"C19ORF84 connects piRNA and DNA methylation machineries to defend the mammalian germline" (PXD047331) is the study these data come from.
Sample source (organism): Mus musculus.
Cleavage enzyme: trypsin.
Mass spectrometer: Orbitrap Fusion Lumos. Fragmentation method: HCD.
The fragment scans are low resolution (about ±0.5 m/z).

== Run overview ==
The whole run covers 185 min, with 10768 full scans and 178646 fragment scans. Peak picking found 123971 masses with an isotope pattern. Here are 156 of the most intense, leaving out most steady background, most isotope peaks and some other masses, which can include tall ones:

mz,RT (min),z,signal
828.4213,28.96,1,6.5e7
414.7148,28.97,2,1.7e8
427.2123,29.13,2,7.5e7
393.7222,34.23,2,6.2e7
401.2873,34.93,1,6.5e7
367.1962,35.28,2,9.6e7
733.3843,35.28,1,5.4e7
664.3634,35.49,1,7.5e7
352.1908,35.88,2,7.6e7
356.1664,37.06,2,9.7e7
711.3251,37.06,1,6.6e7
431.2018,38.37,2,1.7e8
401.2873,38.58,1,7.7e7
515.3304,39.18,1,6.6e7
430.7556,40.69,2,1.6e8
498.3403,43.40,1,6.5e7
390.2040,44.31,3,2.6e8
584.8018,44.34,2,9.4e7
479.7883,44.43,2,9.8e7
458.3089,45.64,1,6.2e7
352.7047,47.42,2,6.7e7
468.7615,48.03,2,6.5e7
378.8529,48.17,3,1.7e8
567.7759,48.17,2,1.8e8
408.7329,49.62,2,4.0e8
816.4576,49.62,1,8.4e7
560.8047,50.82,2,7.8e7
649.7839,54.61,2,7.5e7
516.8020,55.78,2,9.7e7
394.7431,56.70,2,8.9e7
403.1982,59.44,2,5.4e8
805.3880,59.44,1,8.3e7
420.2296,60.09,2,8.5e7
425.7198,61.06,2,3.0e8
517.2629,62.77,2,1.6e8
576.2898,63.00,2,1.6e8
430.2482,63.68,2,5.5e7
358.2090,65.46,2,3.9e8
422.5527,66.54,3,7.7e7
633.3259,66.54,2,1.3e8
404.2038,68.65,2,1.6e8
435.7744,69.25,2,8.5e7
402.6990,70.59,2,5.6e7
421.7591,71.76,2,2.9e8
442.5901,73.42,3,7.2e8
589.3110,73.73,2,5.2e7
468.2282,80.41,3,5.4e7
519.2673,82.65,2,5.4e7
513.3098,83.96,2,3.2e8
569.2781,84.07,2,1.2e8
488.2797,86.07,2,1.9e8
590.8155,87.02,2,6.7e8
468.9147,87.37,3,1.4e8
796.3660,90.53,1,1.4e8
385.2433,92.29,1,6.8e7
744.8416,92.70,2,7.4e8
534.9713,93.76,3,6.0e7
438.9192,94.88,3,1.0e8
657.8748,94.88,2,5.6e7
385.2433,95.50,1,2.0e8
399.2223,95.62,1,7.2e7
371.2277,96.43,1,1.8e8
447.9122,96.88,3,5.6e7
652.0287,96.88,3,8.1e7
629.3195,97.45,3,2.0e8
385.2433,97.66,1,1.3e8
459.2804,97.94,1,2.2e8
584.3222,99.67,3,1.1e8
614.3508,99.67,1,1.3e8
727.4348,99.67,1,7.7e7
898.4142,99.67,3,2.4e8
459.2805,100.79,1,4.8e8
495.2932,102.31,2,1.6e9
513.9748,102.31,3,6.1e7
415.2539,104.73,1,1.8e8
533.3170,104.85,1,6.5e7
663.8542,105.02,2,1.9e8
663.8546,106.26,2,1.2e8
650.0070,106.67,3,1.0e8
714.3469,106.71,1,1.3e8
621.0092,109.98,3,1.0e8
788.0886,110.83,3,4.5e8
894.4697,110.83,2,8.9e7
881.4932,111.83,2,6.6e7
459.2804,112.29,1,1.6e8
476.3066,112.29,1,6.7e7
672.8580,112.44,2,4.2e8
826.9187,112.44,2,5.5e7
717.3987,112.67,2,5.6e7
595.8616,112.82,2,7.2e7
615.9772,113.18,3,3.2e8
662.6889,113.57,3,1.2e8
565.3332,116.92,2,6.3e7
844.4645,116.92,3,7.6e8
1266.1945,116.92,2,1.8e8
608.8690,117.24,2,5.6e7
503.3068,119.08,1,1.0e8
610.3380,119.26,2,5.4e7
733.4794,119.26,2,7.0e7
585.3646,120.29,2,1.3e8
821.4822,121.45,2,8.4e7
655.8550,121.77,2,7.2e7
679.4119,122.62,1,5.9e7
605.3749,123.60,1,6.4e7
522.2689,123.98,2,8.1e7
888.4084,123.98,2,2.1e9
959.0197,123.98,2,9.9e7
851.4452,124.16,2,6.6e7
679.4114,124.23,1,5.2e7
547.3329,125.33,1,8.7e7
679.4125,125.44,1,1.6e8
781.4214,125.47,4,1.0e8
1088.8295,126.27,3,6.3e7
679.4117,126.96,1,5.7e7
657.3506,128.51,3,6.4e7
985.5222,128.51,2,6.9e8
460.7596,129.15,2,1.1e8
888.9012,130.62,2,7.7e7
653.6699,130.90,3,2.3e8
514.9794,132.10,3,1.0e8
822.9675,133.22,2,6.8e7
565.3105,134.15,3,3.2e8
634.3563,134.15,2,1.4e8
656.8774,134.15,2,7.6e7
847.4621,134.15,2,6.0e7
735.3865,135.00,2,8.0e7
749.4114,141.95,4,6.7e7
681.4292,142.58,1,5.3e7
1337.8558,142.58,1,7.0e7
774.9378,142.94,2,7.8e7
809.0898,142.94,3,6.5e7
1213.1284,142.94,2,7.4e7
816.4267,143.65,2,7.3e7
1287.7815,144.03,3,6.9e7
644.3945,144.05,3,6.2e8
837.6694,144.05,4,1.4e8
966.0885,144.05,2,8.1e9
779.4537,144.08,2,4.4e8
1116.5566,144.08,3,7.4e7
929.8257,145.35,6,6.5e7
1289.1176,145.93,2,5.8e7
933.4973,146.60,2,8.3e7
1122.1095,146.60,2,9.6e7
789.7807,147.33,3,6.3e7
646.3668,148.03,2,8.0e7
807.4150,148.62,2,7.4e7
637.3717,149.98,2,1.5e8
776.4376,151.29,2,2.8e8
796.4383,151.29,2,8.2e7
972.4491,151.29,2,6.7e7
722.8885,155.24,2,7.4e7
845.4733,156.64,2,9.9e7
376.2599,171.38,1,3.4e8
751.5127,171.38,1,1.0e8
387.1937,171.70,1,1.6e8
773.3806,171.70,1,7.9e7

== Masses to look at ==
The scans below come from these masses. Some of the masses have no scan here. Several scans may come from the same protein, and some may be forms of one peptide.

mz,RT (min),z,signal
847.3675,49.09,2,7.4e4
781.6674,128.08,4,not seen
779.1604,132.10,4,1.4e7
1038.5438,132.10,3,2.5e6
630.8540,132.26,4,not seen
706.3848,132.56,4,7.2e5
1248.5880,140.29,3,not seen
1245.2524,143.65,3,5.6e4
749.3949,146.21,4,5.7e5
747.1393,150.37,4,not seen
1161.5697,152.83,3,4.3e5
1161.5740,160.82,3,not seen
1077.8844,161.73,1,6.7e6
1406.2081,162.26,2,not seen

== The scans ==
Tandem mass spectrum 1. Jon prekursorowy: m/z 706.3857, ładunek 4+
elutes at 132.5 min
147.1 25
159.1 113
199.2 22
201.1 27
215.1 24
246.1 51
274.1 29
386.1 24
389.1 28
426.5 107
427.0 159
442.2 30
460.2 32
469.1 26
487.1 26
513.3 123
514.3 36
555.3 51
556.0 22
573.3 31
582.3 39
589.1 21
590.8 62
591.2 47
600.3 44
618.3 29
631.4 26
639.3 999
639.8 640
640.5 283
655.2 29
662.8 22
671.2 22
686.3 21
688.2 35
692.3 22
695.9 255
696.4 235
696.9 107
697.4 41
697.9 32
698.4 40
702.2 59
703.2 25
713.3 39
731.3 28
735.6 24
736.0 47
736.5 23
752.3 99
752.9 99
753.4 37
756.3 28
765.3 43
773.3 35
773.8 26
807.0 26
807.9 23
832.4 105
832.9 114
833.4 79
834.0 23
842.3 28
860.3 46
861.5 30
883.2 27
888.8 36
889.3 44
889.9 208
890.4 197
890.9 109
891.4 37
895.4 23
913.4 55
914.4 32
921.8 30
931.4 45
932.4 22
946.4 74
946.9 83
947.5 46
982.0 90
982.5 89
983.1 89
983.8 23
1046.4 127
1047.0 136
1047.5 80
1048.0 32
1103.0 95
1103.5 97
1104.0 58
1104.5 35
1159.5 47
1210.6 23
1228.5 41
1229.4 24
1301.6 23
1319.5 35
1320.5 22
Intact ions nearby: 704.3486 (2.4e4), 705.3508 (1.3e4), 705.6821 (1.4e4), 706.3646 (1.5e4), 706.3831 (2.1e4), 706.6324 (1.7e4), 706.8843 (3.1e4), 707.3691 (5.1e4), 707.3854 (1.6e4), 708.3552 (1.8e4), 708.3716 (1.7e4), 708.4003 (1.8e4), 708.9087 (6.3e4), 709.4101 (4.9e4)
Peak labels: y11(2+) = 639.3, y12(2+) = 695.9, y15(2+) = 889.9, y18(2+) = 1047.0, y4 = 513.3, y14(2+) = 832.9, b2 = 159.1, y13(2+) = 752.3, y19(2+) = 1103.5, y17(2+) = 982.0, y16(2+) = 946.9, b3 = 246.1, b10 = 931.4, b7-18 = 600.3, y4 isotope = 514.3, b13 = 1319.5, b7 = 618.3, b8 = 731.3, b5-18 = 386.1, b13 isotope = 1320.5, b10 isotope = 932.4
Interpretation: SASGTTLLEALDC(cam)ILPPTRPTDKPLR, 99%
Source protein: Elongation factor 1-alpha 1 (Eef1a1, P10126)

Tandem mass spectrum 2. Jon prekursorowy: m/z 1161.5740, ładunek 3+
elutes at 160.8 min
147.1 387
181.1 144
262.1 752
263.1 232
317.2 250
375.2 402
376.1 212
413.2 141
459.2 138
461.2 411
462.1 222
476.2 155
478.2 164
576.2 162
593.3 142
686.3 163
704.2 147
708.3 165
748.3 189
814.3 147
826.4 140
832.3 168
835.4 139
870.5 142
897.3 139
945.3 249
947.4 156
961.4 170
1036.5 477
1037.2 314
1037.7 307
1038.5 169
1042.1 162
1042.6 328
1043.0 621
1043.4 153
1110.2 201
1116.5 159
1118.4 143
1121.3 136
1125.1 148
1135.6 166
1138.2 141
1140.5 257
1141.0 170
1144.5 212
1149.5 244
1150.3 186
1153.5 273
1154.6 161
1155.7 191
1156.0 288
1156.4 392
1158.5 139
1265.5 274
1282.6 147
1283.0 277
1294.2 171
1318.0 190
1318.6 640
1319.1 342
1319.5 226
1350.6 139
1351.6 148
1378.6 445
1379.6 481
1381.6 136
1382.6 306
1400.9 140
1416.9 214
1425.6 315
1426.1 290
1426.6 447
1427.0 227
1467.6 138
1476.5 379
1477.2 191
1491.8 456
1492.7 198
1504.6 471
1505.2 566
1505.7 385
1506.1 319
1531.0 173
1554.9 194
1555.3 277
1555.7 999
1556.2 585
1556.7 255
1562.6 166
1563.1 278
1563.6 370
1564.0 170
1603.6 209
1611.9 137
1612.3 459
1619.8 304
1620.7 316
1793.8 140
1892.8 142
Peak labels: b2 = 262.1, y30(2+) = 1504.6, y4 = 461.2, b3 = 375.2, y28(2+) = 1425.6, y31(3+) = 1037.2, y31(2+) = 1555.3, y23(2+) or y11-17 = 1144.5, precursor-18(3+) = 1155.7, y26(2+) = 1318.0, y9 = 961.4, b8-17 = 832.3, y6-18 = 686.3, y5 = 576.2, b4 = 476.2, y6 or b7-17 = 704.2, y25(2+) = 1282.6, y18(2+) = 897.3, b4-17 = 459.2
Interpretation: NM(ox)ITGTSQADC(cam)AVLIVAAGVGEFEAGISKN(deam)GQTR, 40%
Source protein: Elongation factor 1-alpha 1 (Eef1a1, P10126) (or a close relative), if the peptide is right

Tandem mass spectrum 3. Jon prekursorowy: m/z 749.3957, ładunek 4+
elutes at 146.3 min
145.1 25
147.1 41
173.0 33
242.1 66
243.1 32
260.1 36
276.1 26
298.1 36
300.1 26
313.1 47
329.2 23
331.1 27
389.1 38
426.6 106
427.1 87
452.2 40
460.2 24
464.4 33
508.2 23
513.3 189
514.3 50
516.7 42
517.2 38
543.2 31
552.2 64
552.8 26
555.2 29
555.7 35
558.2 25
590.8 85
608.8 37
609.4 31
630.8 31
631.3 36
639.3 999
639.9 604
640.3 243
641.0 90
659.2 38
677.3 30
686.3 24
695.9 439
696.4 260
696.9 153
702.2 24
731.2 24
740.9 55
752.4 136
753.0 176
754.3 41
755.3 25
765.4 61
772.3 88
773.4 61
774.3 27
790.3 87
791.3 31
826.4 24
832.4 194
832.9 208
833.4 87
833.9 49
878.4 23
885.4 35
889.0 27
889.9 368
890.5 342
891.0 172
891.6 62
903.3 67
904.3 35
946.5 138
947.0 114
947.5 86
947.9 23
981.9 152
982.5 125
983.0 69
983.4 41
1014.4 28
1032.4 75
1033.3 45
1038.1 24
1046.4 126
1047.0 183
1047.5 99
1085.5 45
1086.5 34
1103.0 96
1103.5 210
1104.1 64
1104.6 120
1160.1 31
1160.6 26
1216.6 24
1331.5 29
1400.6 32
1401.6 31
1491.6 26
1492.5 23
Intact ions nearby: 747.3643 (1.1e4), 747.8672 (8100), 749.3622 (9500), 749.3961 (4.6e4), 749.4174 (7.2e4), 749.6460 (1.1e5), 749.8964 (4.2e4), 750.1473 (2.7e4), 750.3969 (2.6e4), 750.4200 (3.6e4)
Compared with scan 1, the neutral mass is about 172.04 Da heavier. Shared peaks include scan 1's y12(2+), y13(2+), y14(2+), y15(2+), y16(2+), y17(2+), y18(2+) and y19(2+). Moved by the same mass: that scan's b2 to 331.1 (b4 here), b7 to 790.3 (b9 here), b8 to 903.3 (b10 here), b10 to 1103.5 (b12 here), b13 to 1491.6 (b15 here).
Peak labels: y11(2+) = 639.3, y12(2+) = 695.9, y15(2+) = 889.9, b12 = 1103.5, y14(2+) = 832.9, y4 = 513.3, y18(2+) = 1047.0, y17(2+) = 981.9, y16(2+) = 946.5, y13(2+) = 752.4, y8 = 982.5, y19(2+) = 1103.0, b9-18 = 772.3, b9 = 790.3, y10(2+) = 590.8, b11 = 1032.4, b10 = 903.3, b3-18 = 242.1, y4 isotope = 514.3, b4-18 = 313.1, b11 isotope = 1033.3, b8-18 = 659.2, b3 = 260.1, b10-18 = 885.4, b10 isotope = 904.3, b2 = 173.0, b9 isotope = 791.3, b8 = 677.3, b14 = 1331.5, b11-18 = 1014.4, b4 = 331.1, b15 = 1491.6, b7-18 = 558.2, b13 = 1216.6, y7 = 826.4, b15 isotope = 1492.5
Interpretation: DGSASGTTLLEALDC(cam)ILPPTRPTDKPLR, 99%
Source protein: Elongation factor 1-alpha 1 (Eef1a1, P10126)

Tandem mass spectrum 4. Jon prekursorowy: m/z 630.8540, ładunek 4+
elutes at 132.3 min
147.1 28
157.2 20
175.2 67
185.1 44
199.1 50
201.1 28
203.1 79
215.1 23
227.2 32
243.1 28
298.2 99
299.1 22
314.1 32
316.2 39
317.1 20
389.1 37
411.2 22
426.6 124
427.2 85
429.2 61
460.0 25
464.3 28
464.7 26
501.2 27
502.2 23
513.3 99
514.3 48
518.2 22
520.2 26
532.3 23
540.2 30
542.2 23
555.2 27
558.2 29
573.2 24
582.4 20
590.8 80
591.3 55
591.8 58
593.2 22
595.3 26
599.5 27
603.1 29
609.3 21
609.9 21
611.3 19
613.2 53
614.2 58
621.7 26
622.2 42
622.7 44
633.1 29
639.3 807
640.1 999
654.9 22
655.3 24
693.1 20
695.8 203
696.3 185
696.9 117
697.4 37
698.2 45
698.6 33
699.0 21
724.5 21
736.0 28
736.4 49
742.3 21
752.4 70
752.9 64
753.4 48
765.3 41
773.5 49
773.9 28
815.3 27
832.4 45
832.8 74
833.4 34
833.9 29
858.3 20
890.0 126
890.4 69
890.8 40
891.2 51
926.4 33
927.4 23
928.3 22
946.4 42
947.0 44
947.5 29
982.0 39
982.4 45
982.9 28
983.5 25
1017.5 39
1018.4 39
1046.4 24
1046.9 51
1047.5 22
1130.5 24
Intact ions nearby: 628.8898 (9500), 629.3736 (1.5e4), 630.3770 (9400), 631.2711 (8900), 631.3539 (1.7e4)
Relative to scan 1, the neutral mass is about 302.13 Da lighter. The peaks in common include scan 1's y4, y11(2+), y12(2+) and y15(2+). Moved by the same mass: scan 1's b7 to 316.2 (b3 here), b8 to 429.2 (b4 here), b13 to 1017.5 (b9 here).
Peak labels: y11(2+) = 639.3, y12(2+) = 695.8, y15(2+) = 890.0, y11(3+) = 426.6, b3-18 = 298.2, y4 = 513.3, b2 = 203.1, b4 = 429.2, b9 = 1017.5, b3 = 316.2, b5 = 558.2, b10 = 1130.5
Interpretation: TTLLEALDC(cam)ILPPTRPTDKPLR, 99%
Source protein: Elongation factor 1-alpha 1 (Eef1a1, P10126)

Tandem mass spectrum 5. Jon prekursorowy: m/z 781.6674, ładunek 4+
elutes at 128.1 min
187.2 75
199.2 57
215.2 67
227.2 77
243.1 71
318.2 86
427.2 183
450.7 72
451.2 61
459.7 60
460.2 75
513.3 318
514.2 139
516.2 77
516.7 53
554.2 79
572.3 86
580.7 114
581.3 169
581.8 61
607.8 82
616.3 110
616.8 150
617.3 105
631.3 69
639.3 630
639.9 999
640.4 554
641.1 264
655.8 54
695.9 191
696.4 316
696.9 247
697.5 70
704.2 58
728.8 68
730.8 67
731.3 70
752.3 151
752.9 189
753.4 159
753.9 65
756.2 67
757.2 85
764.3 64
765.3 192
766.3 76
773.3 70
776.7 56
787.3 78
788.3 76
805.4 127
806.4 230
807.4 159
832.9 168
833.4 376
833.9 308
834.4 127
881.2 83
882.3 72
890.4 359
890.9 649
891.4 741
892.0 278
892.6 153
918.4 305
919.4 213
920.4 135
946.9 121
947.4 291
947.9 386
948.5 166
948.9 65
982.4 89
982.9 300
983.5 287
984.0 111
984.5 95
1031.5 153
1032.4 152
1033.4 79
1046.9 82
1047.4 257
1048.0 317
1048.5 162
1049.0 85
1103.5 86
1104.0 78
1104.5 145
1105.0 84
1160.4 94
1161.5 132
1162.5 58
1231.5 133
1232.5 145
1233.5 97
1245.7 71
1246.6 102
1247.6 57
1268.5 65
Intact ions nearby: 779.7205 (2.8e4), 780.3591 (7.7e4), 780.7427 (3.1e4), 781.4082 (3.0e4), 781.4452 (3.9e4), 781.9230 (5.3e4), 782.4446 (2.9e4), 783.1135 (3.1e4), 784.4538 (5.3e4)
Peak labels: y11(2+) = 639.9, y15(2+) = 890.9, y14(2+) = 833.4, y4 = 513.3, y12(2+) = 696.4, b10 = 918.4, y17(2+) = 982.9, y16(2+) = 947.4, y8 = 983.5, y18(2+) = 1047.4, b10 isotope = 919.4, y13(2+) = 752.9, b11 = 1031.5, y4 isotope = 514.2, b13 = 1231.5, b9 = 805.4, b12(2+) = 580.7, b13(2+) = 616.3, b12 or y20(2+) = 1160.4, y19(2+) = 1103.5, b9-18 = 787.3, b11(2+) = 516.2, b10(2+) = 459.7, b8 = 704.2
Interpretation: KDGSASGTTLLEALDC(cam)ILPPTR(cit)PTDKPLR, 30%; alternatively KDGSASGTTLLEALDC(cam)ILPPTRPTDKPLR picked at isotope +1, 20%
Either deamidation, or the instrument picked a heavier isotope.
Source protein: Elongation factor 1-alpha 1 (Eef1a1, P10126), if the peptide is right

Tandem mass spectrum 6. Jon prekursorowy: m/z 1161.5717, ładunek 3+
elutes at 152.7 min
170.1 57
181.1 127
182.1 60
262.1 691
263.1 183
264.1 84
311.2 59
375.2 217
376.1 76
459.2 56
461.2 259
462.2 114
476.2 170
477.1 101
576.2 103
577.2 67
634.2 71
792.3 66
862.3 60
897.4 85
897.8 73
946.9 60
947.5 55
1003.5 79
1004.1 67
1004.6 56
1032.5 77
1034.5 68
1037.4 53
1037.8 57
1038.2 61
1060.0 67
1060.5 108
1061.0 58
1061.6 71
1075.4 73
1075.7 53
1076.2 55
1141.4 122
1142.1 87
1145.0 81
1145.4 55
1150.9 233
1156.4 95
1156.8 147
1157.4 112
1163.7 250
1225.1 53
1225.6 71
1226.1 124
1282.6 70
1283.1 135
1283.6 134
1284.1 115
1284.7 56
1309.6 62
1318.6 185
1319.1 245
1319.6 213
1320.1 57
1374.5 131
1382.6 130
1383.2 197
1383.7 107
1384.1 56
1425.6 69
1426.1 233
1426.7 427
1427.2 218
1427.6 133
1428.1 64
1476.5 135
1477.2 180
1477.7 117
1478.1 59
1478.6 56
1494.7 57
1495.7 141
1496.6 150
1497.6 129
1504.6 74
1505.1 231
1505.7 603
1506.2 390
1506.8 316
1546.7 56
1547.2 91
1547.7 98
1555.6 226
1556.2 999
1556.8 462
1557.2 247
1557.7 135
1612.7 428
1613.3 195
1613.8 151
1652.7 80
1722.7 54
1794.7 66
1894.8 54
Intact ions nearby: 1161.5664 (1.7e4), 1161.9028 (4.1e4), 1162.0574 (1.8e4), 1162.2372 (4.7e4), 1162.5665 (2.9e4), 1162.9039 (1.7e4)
Peak labels: b2 = 262.1, y4 = 461.2, b3 = 375.2, b4 = 476.2, b24(2+) = 1226.1, y5 = 576.2, y18(2+) = 897.4, y23(2+) = 1145.0, y10 = 1032.5, b3 isotope = 376.1, b6 = 634.2, y14 = 1494.7, b4-17 = 459.2
Interpretation: NM(ox)ITGTSQADC(cam)AVLIVAAGVGEFEAGISKN(deam)GQTR, 40%
Source protein: Elongation factor 1-alpha 1 (Eef1a1, P10126) (or a close relative), if the peptide is right

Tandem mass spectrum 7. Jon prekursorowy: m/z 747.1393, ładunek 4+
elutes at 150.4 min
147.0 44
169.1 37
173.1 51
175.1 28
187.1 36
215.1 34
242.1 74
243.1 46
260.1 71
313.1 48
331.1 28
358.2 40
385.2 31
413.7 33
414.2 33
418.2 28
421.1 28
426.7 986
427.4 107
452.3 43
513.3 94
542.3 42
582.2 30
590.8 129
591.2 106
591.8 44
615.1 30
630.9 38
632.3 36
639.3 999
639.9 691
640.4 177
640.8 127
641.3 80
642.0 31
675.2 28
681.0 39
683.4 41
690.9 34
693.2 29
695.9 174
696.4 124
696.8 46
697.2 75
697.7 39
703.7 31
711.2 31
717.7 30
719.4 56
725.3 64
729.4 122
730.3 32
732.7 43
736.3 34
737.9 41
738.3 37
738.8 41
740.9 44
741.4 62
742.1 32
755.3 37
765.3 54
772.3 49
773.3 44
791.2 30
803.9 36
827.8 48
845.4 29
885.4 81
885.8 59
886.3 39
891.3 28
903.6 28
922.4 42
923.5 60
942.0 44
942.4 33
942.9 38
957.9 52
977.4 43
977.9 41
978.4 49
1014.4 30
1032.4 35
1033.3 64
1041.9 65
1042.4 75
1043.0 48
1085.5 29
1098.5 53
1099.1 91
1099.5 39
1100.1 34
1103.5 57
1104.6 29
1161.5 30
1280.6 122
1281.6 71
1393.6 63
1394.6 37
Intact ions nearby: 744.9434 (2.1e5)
Against scan 3, the neutral mass is about 9.03 Da lighter. Recurring here: that scan's b2, b3, b4, b11, b12, y4, y11(2+) and y12(2+). Moved by the same mass, divided by the ion's charge: that scan's y16(2+) to 942.0.
Peak labels: y11(2+) = 639.3, y12(2+) = 695.9, y15(3+) or y10(2+) = 590.8, y6 = 729.4, y4 = 513.3, y19(2+) = 1099.1, y15(2+) or b10-18 = 885.4, b3-18 = 242.1, b3 = 260.1, b12 = 1103.5, b2 = 173.1, b4-18 = 313.1, y16(2+) = 942.0, b11 = 1032.4, y6 isotope = 730.3, y3 = 385.2, b11-18 = 1014.4, b12-18 = 1085.5, b12 isotope = 1104.6, b5 = 418.2, y1 = 175.1, b4 = 331.1
Interpretation: DGSASGTTLLEALDC(triox)ILPPTRPTDKPLR, 85%
Source protein: Elongation factor 1-alpha 1 (Eef1a1, P10126)

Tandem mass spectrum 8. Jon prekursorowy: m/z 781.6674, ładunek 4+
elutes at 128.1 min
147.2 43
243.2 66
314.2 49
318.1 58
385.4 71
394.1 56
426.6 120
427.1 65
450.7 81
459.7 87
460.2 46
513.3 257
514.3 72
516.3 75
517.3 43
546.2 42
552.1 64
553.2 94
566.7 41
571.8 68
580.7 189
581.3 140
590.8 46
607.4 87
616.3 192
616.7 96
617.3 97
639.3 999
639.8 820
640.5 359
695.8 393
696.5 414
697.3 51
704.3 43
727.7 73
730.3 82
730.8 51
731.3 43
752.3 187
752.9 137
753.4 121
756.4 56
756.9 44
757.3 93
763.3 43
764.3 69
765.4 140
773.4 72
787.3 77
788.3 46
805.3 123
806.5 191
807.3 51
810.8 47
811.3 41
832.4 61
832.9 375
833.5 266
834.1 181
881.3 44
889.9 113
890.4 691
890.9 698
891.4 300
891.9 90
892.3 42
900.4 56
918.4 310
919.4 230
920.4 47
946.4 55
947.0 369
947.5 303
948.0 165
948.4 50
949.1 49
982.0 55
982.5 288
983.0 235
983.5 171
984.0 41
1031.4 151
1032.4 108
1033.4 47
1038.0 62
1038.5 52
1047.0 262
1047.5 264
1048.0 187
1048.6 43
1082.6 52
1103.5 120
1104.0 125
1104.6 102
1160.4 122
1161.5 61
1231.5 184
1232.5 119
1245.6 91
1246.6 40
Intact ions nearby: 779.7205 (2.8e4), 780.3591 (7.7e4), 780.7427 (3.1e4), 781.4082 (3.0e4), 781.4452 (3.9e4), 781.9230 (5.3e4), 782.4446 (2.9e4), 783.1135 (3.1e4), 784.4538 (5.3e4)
Peak labels: y11(2+) = 639.8, y15(2+) = 890.9, y12(2+) = 696.5, y16(2+) = 947.0, b10 = 918.4, y17(2+) = 982.5, y14(2+) = 833.5, y18(2+) = 1047.5, y4 = 513.3, b10 isotope = 919.4, b13(2+) = 616.3, b12(2+) = 580.7, b13 = 1231.5, b11 = 1031.4, y13(2+) = 752.9, y19(2+) = 1104.0, b9 = 805.3, b12 or y20(2+) = 1160.4, b13 isotope = 1232.5, b11 isotope = 1032.4, b10(2+) = 459.7, b15(2+) or y19-18(3+) = 730.3, b9-18 = 787.3, b11(2+) = 516.3, y4 isotope = 514.3, y3 = 385.4, b10-18 = 900.4, b8 = 704.3, b6 = 546.2
Interpretation: KDGSASGTTLLEALDC(cam)ILPPTR(cit)PTDKPLR, 40%; alternatively KDGSASGTTLLEALDC(cam)ILPPTRPTDKPLR picked at isotope +1, 20%
Either deamidation, or the instrument picked a heavier isotope.
Source protein: Elongation factor 1-alpha 1 (Eef1a1, P10126), if the peptide is right

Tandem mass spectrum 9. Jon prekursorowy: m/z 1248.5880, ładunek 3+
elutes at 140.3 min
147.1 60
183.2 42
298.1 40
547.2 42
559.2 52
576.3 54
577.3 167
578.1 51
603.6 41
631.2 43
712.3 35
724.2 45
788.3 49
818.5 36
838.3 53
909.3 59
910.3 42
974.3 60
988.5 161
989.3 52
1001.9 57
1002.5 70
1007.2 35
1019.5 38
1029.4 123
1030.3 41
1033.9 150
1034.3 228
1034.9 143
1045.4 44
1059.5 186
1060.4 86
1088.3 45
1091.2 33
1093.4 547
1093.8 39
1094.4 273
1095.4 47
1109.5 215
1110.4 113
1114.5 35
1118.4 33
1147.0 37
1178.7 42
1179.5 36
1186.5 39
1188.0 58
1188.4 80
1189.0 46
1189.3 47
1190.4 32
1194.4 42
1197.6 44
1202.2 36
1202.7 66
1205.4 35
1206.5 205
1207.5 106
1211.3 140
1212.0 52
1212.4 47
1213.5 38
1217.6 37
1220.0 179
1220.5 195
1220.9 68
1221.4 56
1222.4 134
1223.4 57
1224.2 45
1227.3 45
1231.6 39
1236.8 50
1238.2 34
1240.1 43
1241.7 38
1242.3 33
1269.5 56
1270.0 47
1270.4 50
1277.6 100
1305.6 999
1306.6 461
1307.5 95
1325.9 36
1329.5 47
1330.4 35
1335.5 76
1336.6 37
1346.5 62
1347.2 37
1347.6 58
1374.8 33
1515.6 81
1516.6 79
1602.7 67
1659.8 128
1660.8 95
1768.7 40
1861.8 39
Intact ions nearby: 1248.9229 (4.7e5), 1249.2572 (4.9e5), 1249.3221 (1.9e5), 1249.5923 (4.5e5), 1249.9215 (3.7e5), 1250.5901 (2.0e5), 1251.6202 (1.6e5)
Peak labels: b12 = 1305.6, y9 = 1093.4, b12 isotope = 1306.6, b11 = 1206.5, y21(2+) = 1220.5, b10 = 1059.5, y4 = 577.3, b9 = 988.5, y17-18(2+) = 1033.9, y21-18(2+) or y21-17(2+) = 1211.3, y10 = 1222.4, b16 = 1659.8, b11 isotope = 1207.5, a12 = 1277.6, b16 isotope = 1660.8, b10 isotope = 1060.4, b14 = 1515.6, b14 isotope = 1516.6, y11 = 1335.5, b15 = 1602.7, y1 = 147.1, y7 = 909.3, y10 isotope = 1223.4, y22(2+) = 1269.5, b5 = 576.3, y6 = 838.3, b9 isotope = 989.3, y4 isotope = 578.1, b7 = 788.3, y5 = 724.2, y9(2+) = 547.2, y7 isotope = 910.3, y11 isotope = 1336.6
Interpretation: KIGYNPDTVAFVPISGWNGDNM(diox)LEPSANM(ox)PWFK, 60%; alternatively KIGYNPDTVAFVPISGW(diox)NGDNMLEPSANM(ox)PWFK, 25%
The doubt is over which residue is modified.
Source protein: Elongation factor 1-alpha 1 (Eef1a1, P10126)

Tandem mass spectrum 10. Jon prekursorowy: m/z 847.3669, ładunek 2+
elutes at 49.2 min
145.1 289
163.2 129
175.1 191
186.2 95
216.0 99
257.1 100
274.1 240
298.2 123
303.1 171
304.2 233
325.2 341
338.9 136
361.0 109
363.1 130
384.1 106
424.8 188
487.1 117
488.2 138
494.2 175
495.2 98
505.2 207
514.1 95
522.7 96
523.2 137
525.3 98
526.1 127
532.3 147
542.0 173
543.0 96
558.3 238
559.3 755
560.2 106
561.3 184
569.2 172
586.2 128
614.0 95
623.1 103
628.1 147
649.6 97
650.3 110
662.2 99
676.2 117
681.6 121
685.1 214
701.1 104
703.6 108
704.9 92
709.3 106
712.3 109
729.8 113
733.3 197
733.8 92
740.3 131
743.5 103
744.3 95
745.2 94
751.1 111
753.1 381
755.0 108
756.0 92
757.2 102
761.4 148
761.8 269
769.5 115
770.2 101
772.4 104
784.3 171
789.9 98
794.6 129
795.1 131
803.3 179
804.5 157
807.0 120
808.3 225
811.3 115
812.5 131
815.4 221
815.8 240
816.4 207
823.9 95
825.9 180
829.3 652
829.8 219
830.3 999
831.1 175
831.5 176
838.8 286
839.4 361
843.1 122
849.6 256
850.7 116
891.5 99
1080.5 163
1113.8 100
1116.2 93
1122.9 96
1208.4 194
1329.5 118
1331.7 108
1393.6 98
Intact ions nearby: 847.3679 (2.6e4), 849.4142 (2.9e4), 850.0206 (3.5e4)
Peak labels: a2 = 145.1, y2 = 274.1, y4 = 558.3, y1 = 175.1, y12(2+) = 761.4, b5 = 487.1, b7-18 = 712.3, y11 = 1393.6
Interpretation: ATQGEQDNYEM(ox)HVR, 80%
Source protein: Mediator of RNA polymerase II transcription subunit 22 (Med22, Q62276), if the peptide is right

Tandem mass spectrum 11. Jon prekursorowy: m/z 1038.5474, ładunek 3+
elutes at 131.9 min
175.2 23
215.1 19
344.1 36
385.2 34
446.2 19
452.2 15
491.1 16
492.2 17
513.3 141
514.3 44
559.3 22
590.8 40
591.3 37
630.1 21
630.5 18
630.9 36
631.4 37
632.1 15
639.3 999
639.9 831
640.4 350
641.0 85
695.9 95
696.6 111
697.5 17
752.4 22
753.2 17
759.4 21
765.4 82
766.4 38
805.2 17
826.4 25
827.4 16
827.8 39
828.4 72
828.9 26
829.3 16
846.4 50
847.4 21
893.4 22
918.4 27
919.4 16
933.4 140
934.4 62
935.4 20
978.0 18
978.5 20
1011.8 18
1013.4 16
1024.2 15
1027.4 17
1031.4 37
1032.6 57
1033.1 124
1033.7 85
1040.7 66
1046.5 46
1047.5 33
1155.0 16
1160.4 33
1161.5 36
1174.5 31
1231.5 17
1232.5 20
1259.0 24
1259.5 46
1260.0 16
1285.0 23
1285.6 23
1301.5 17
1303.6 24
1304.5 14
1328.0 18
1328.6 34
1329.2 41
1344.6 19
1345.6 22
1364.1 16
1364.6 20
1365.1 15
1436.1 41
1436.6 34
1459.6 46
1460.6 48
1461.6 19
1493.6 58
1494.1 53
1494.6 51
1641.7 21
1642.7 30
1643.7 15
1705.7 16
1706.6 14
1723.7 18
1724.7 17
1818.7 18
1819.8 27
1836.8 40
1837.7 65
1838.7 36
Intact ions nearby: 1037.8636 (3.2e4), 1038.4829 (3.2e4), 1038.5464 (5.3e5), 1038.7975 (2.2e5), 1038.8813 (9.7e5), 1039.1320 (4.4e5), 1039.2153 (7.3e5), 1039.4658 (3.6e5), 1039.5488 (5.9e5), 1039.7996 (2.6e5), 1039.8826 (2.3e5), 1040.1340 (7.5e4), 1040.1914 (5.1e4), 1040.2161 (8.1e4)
Compared with scan 7, this peptide measures about 128.09 Da heavier. Recurring here: that scan's y1, y3, y4, y11(2+) and y12(2+). Moved by the same mass: scan 7's b11 to 1160.4 (b12 here).
Peak labels: y11(2+) = 639.3, y4 = 513.3, y16-18(2+) or y16-17(2+) = 933.4, y12(2+) = 695.9, y28(2+) = 1493.6, b15 isotope = 1460.6, b15 = 1459.6, y4 isotope = 514.3, y27(2+) = 1436.1, b18 = 1836.8, b11 = 1031.4, y24(2+) = 1328.6, y3 = 385.2, b12 = 1160.4, b10 = 918.4, y7 = 826.4, y1 = 175.2, b10 isotope = 919.4, y7 isotope = 827.4
Interpretation: KDGSASGTTLLEALDC(triox)ILPPTRPTDKPLR, 90%
Source protein: Elongation factor 1-alpha 1 (Eef1a1, P10126)

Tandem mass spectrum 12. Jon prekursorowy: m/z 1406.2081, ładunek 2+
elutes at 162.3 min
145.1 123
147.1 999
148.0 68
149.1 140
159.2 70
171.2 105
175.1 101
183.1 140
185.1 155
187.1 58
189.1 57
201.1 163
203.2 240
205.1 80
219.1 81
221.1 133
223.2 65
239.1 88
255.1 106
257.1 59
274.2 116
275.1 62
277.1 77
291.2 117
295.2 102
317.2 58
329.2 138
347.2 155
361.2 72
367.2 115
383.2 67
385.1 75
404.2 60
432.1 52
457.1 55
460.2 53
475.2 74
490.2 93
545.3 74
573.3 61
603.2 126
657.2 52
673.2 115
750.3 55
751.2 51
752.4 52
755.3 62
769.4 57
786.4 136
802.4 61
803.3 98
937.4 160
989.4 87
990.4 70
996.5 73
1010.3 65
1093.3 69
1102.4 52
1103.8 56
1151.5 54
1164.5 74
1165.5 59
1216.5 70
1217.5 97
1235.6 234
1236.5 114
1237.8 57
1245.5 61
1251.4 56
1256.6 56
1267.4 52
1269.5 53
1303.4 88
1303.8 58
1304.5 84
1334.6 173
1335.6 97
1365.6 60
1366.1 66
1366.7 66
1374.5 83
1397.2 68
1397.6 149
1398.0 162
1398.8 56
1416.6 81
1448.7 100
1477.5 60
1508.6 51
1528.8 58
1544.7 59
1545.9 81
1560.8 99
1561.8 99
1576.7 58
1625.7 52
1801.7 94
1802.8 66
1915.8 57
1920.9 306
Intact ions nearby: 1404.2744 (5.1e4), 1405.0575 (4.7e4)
Peak labels: y1 = 147.1, y13 = 1235.6, y14 = 1334.6, y9 = 937.4, y3 = 347.2, y3-18 = 329.2, y13 isotope = 1236.5, y16 = 1560.8, y16 isotope = 1561.8, y13-18 = 1217.5, y14 isotope = 1335.6, y12 = 1164.5, y5 = 475.2, precursor-18(2+) = 1397.2, y4 = 404.2, b14 = 1477.5, y12 isotope = 1165.5, b15 = 1576.7, b12 = 1251.4
Interpretation: M(ox)ITGTSQADC(cam)AVLIVAAGVGEFEAGISK, 80%
Source protein: Elongation factor 1-alpha 1 (Eef1a1, P10126) (or a close relative), if the peptide is right

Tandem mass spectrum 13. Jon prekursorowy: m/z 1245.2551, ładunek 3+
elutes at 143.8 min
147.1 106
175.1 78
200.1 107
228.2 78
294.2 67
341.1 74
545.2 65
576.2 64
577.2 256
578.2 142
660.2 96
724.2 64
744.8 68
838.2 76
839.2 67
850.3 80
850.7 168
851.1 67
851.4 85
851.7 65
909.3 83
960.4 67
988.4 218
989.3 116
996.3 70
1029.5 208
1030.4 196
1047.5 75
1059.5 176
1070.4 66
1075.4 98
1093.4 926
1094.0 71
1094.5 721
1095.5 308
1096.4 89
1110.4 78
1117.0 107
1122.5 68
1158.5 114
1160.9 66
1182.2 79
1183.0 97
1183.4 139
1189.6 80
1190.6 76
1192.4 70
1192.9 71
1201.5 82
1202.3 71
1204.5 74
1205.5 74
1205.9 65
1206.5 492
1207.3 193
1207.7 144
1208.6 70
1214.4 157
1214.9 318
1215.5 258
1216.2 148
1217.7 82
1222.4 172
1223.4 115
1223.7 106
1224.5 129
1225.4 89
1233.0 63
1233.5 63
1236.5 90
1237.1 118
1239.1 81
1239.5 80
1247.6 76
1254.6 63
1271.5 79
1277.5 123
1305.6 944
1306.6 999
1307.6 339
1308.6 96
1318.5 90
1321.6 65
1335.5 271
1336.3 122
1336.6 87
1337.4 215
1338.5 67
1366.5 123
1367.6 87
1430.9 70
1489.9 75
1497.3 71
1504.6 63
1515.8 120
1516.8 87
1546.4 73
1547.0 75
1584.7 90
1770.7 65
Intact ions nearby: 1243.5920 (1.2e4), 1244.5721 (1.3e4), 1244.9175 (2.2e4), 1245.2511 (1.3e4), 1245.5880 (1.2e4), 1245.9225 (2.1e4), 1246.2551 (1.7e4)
Peak labels: b12 = 1305.6, y9 = 1093.4, b11 = 1206.5, y21(2+) = 1214.9, y11 = 1335.5, y4 = 577.2, b9 = 988.4, b10 = 1059.5, y10 = 1222.4, b14 = 1515.8, b9 isotope = 989.3, y10 isotope = 1223.4, y1 = 147.1, y9-18 = 1075.4, y11-17 = 1318.5, b15-18 = 1584.7, b14 isotope = 1516.8, y7 = 909.3, y19(2+) = 1110.4, y6 = 838.2, b23-18(2+) = 1247.6, y10-18 = 1204.5, y10-17 = 1205.5, y8 = 996.3, a9 = 960.4, y2 = 294.2, y21-18(2+) = 1205.9, b5 = 576.2, y5 = 724.2
Interpretation: KIGYNPDTVAFVPISGWNGDNMLEPSANM(ox)PWFK, carrying a sodium ion in place of a proton (+21.982 Da) at an undetermined site, 90%
Source protein: Elongation factor 1-alpha 1 (Eef1a1, P10126)

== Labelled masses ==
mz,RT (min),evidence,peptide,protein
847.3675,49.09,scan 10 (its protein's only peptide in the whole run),ATQGEQDNYEM(ox)HVR (uncertain),"Med22, if the peptide is right (rests on one peptide)"
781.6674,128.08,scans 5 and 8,KDGSASGTTLLEALDC(cam)ILPPTR(cit)PTDKPLR (only a guess),"Eef1a1, if the peptide is right"
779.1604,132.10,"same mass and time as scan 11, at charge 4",KDGSASGTTLLEALDC(triox)ILPPTRPTDKPLR,Eef1a1
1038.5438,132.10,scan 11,KDGSASGTTLLEALDC(triox)ILPPTRPTDKPLR,Eef1a1
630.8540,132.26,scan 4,TTLLEALDC(cam)ILPPTRPTDKPLR,Eef1a1
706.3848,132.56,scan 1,SASGTTLLEALDC(cam)ILPPTRPTDKPLR,Eef1a1
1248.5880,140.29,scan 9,KIGYNPDTVAFVPISGWNGDNM(diox)LEPSANM(ox)PWFK (site uncertain),Eef1a1
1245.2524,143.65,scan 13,KIGYNPDTVAFVPISGWNGDNMLEPSANM(ox)PWFK with a sodium ion in place of a proton (+21.982 Da); the site is not settled,Eef1a1
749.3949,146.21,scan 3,DGSASGTTLLEALDC(cam)ILPPTRPTDKPLR,Eef1a1
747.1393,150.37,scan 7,DGSASGTTLLEALDC(triox)ILPPTRPTDKPLR,Eef1a1
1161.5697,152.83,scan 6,NM(ox)ITGTSQADC(cam)AVLIVAAGVGEFEAGISKN(deam)GQTR (only a guess),"Eef1a1 (or a close relative), if the peptide is right"
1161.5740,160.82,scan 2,NM(ox)ITGTSQADC(cam)AVLIVAAGVGEFEAGISKN(deam)GQTR (only a guess),"Eef1a1 (or a close relative), if the peptide is right"
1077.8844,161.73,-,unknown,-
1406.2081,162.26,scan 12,M(ox)ITGTSQADC(cam)AVLIVAAGVGEFEAGISK (uncertain),"Eef1a1 (or a close relative), if the peptide is right"

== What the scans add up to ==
- Scans 1, 3, 4, 7, 9, 11 and 13: 5 peptides of Elongation factor 1-alpha 1 (Eef1a1, P10126). These scans cover residues 180-212 and 219-247 of its 462 residues. Scans 2, 5, 6, 8 and 12 may belong here too.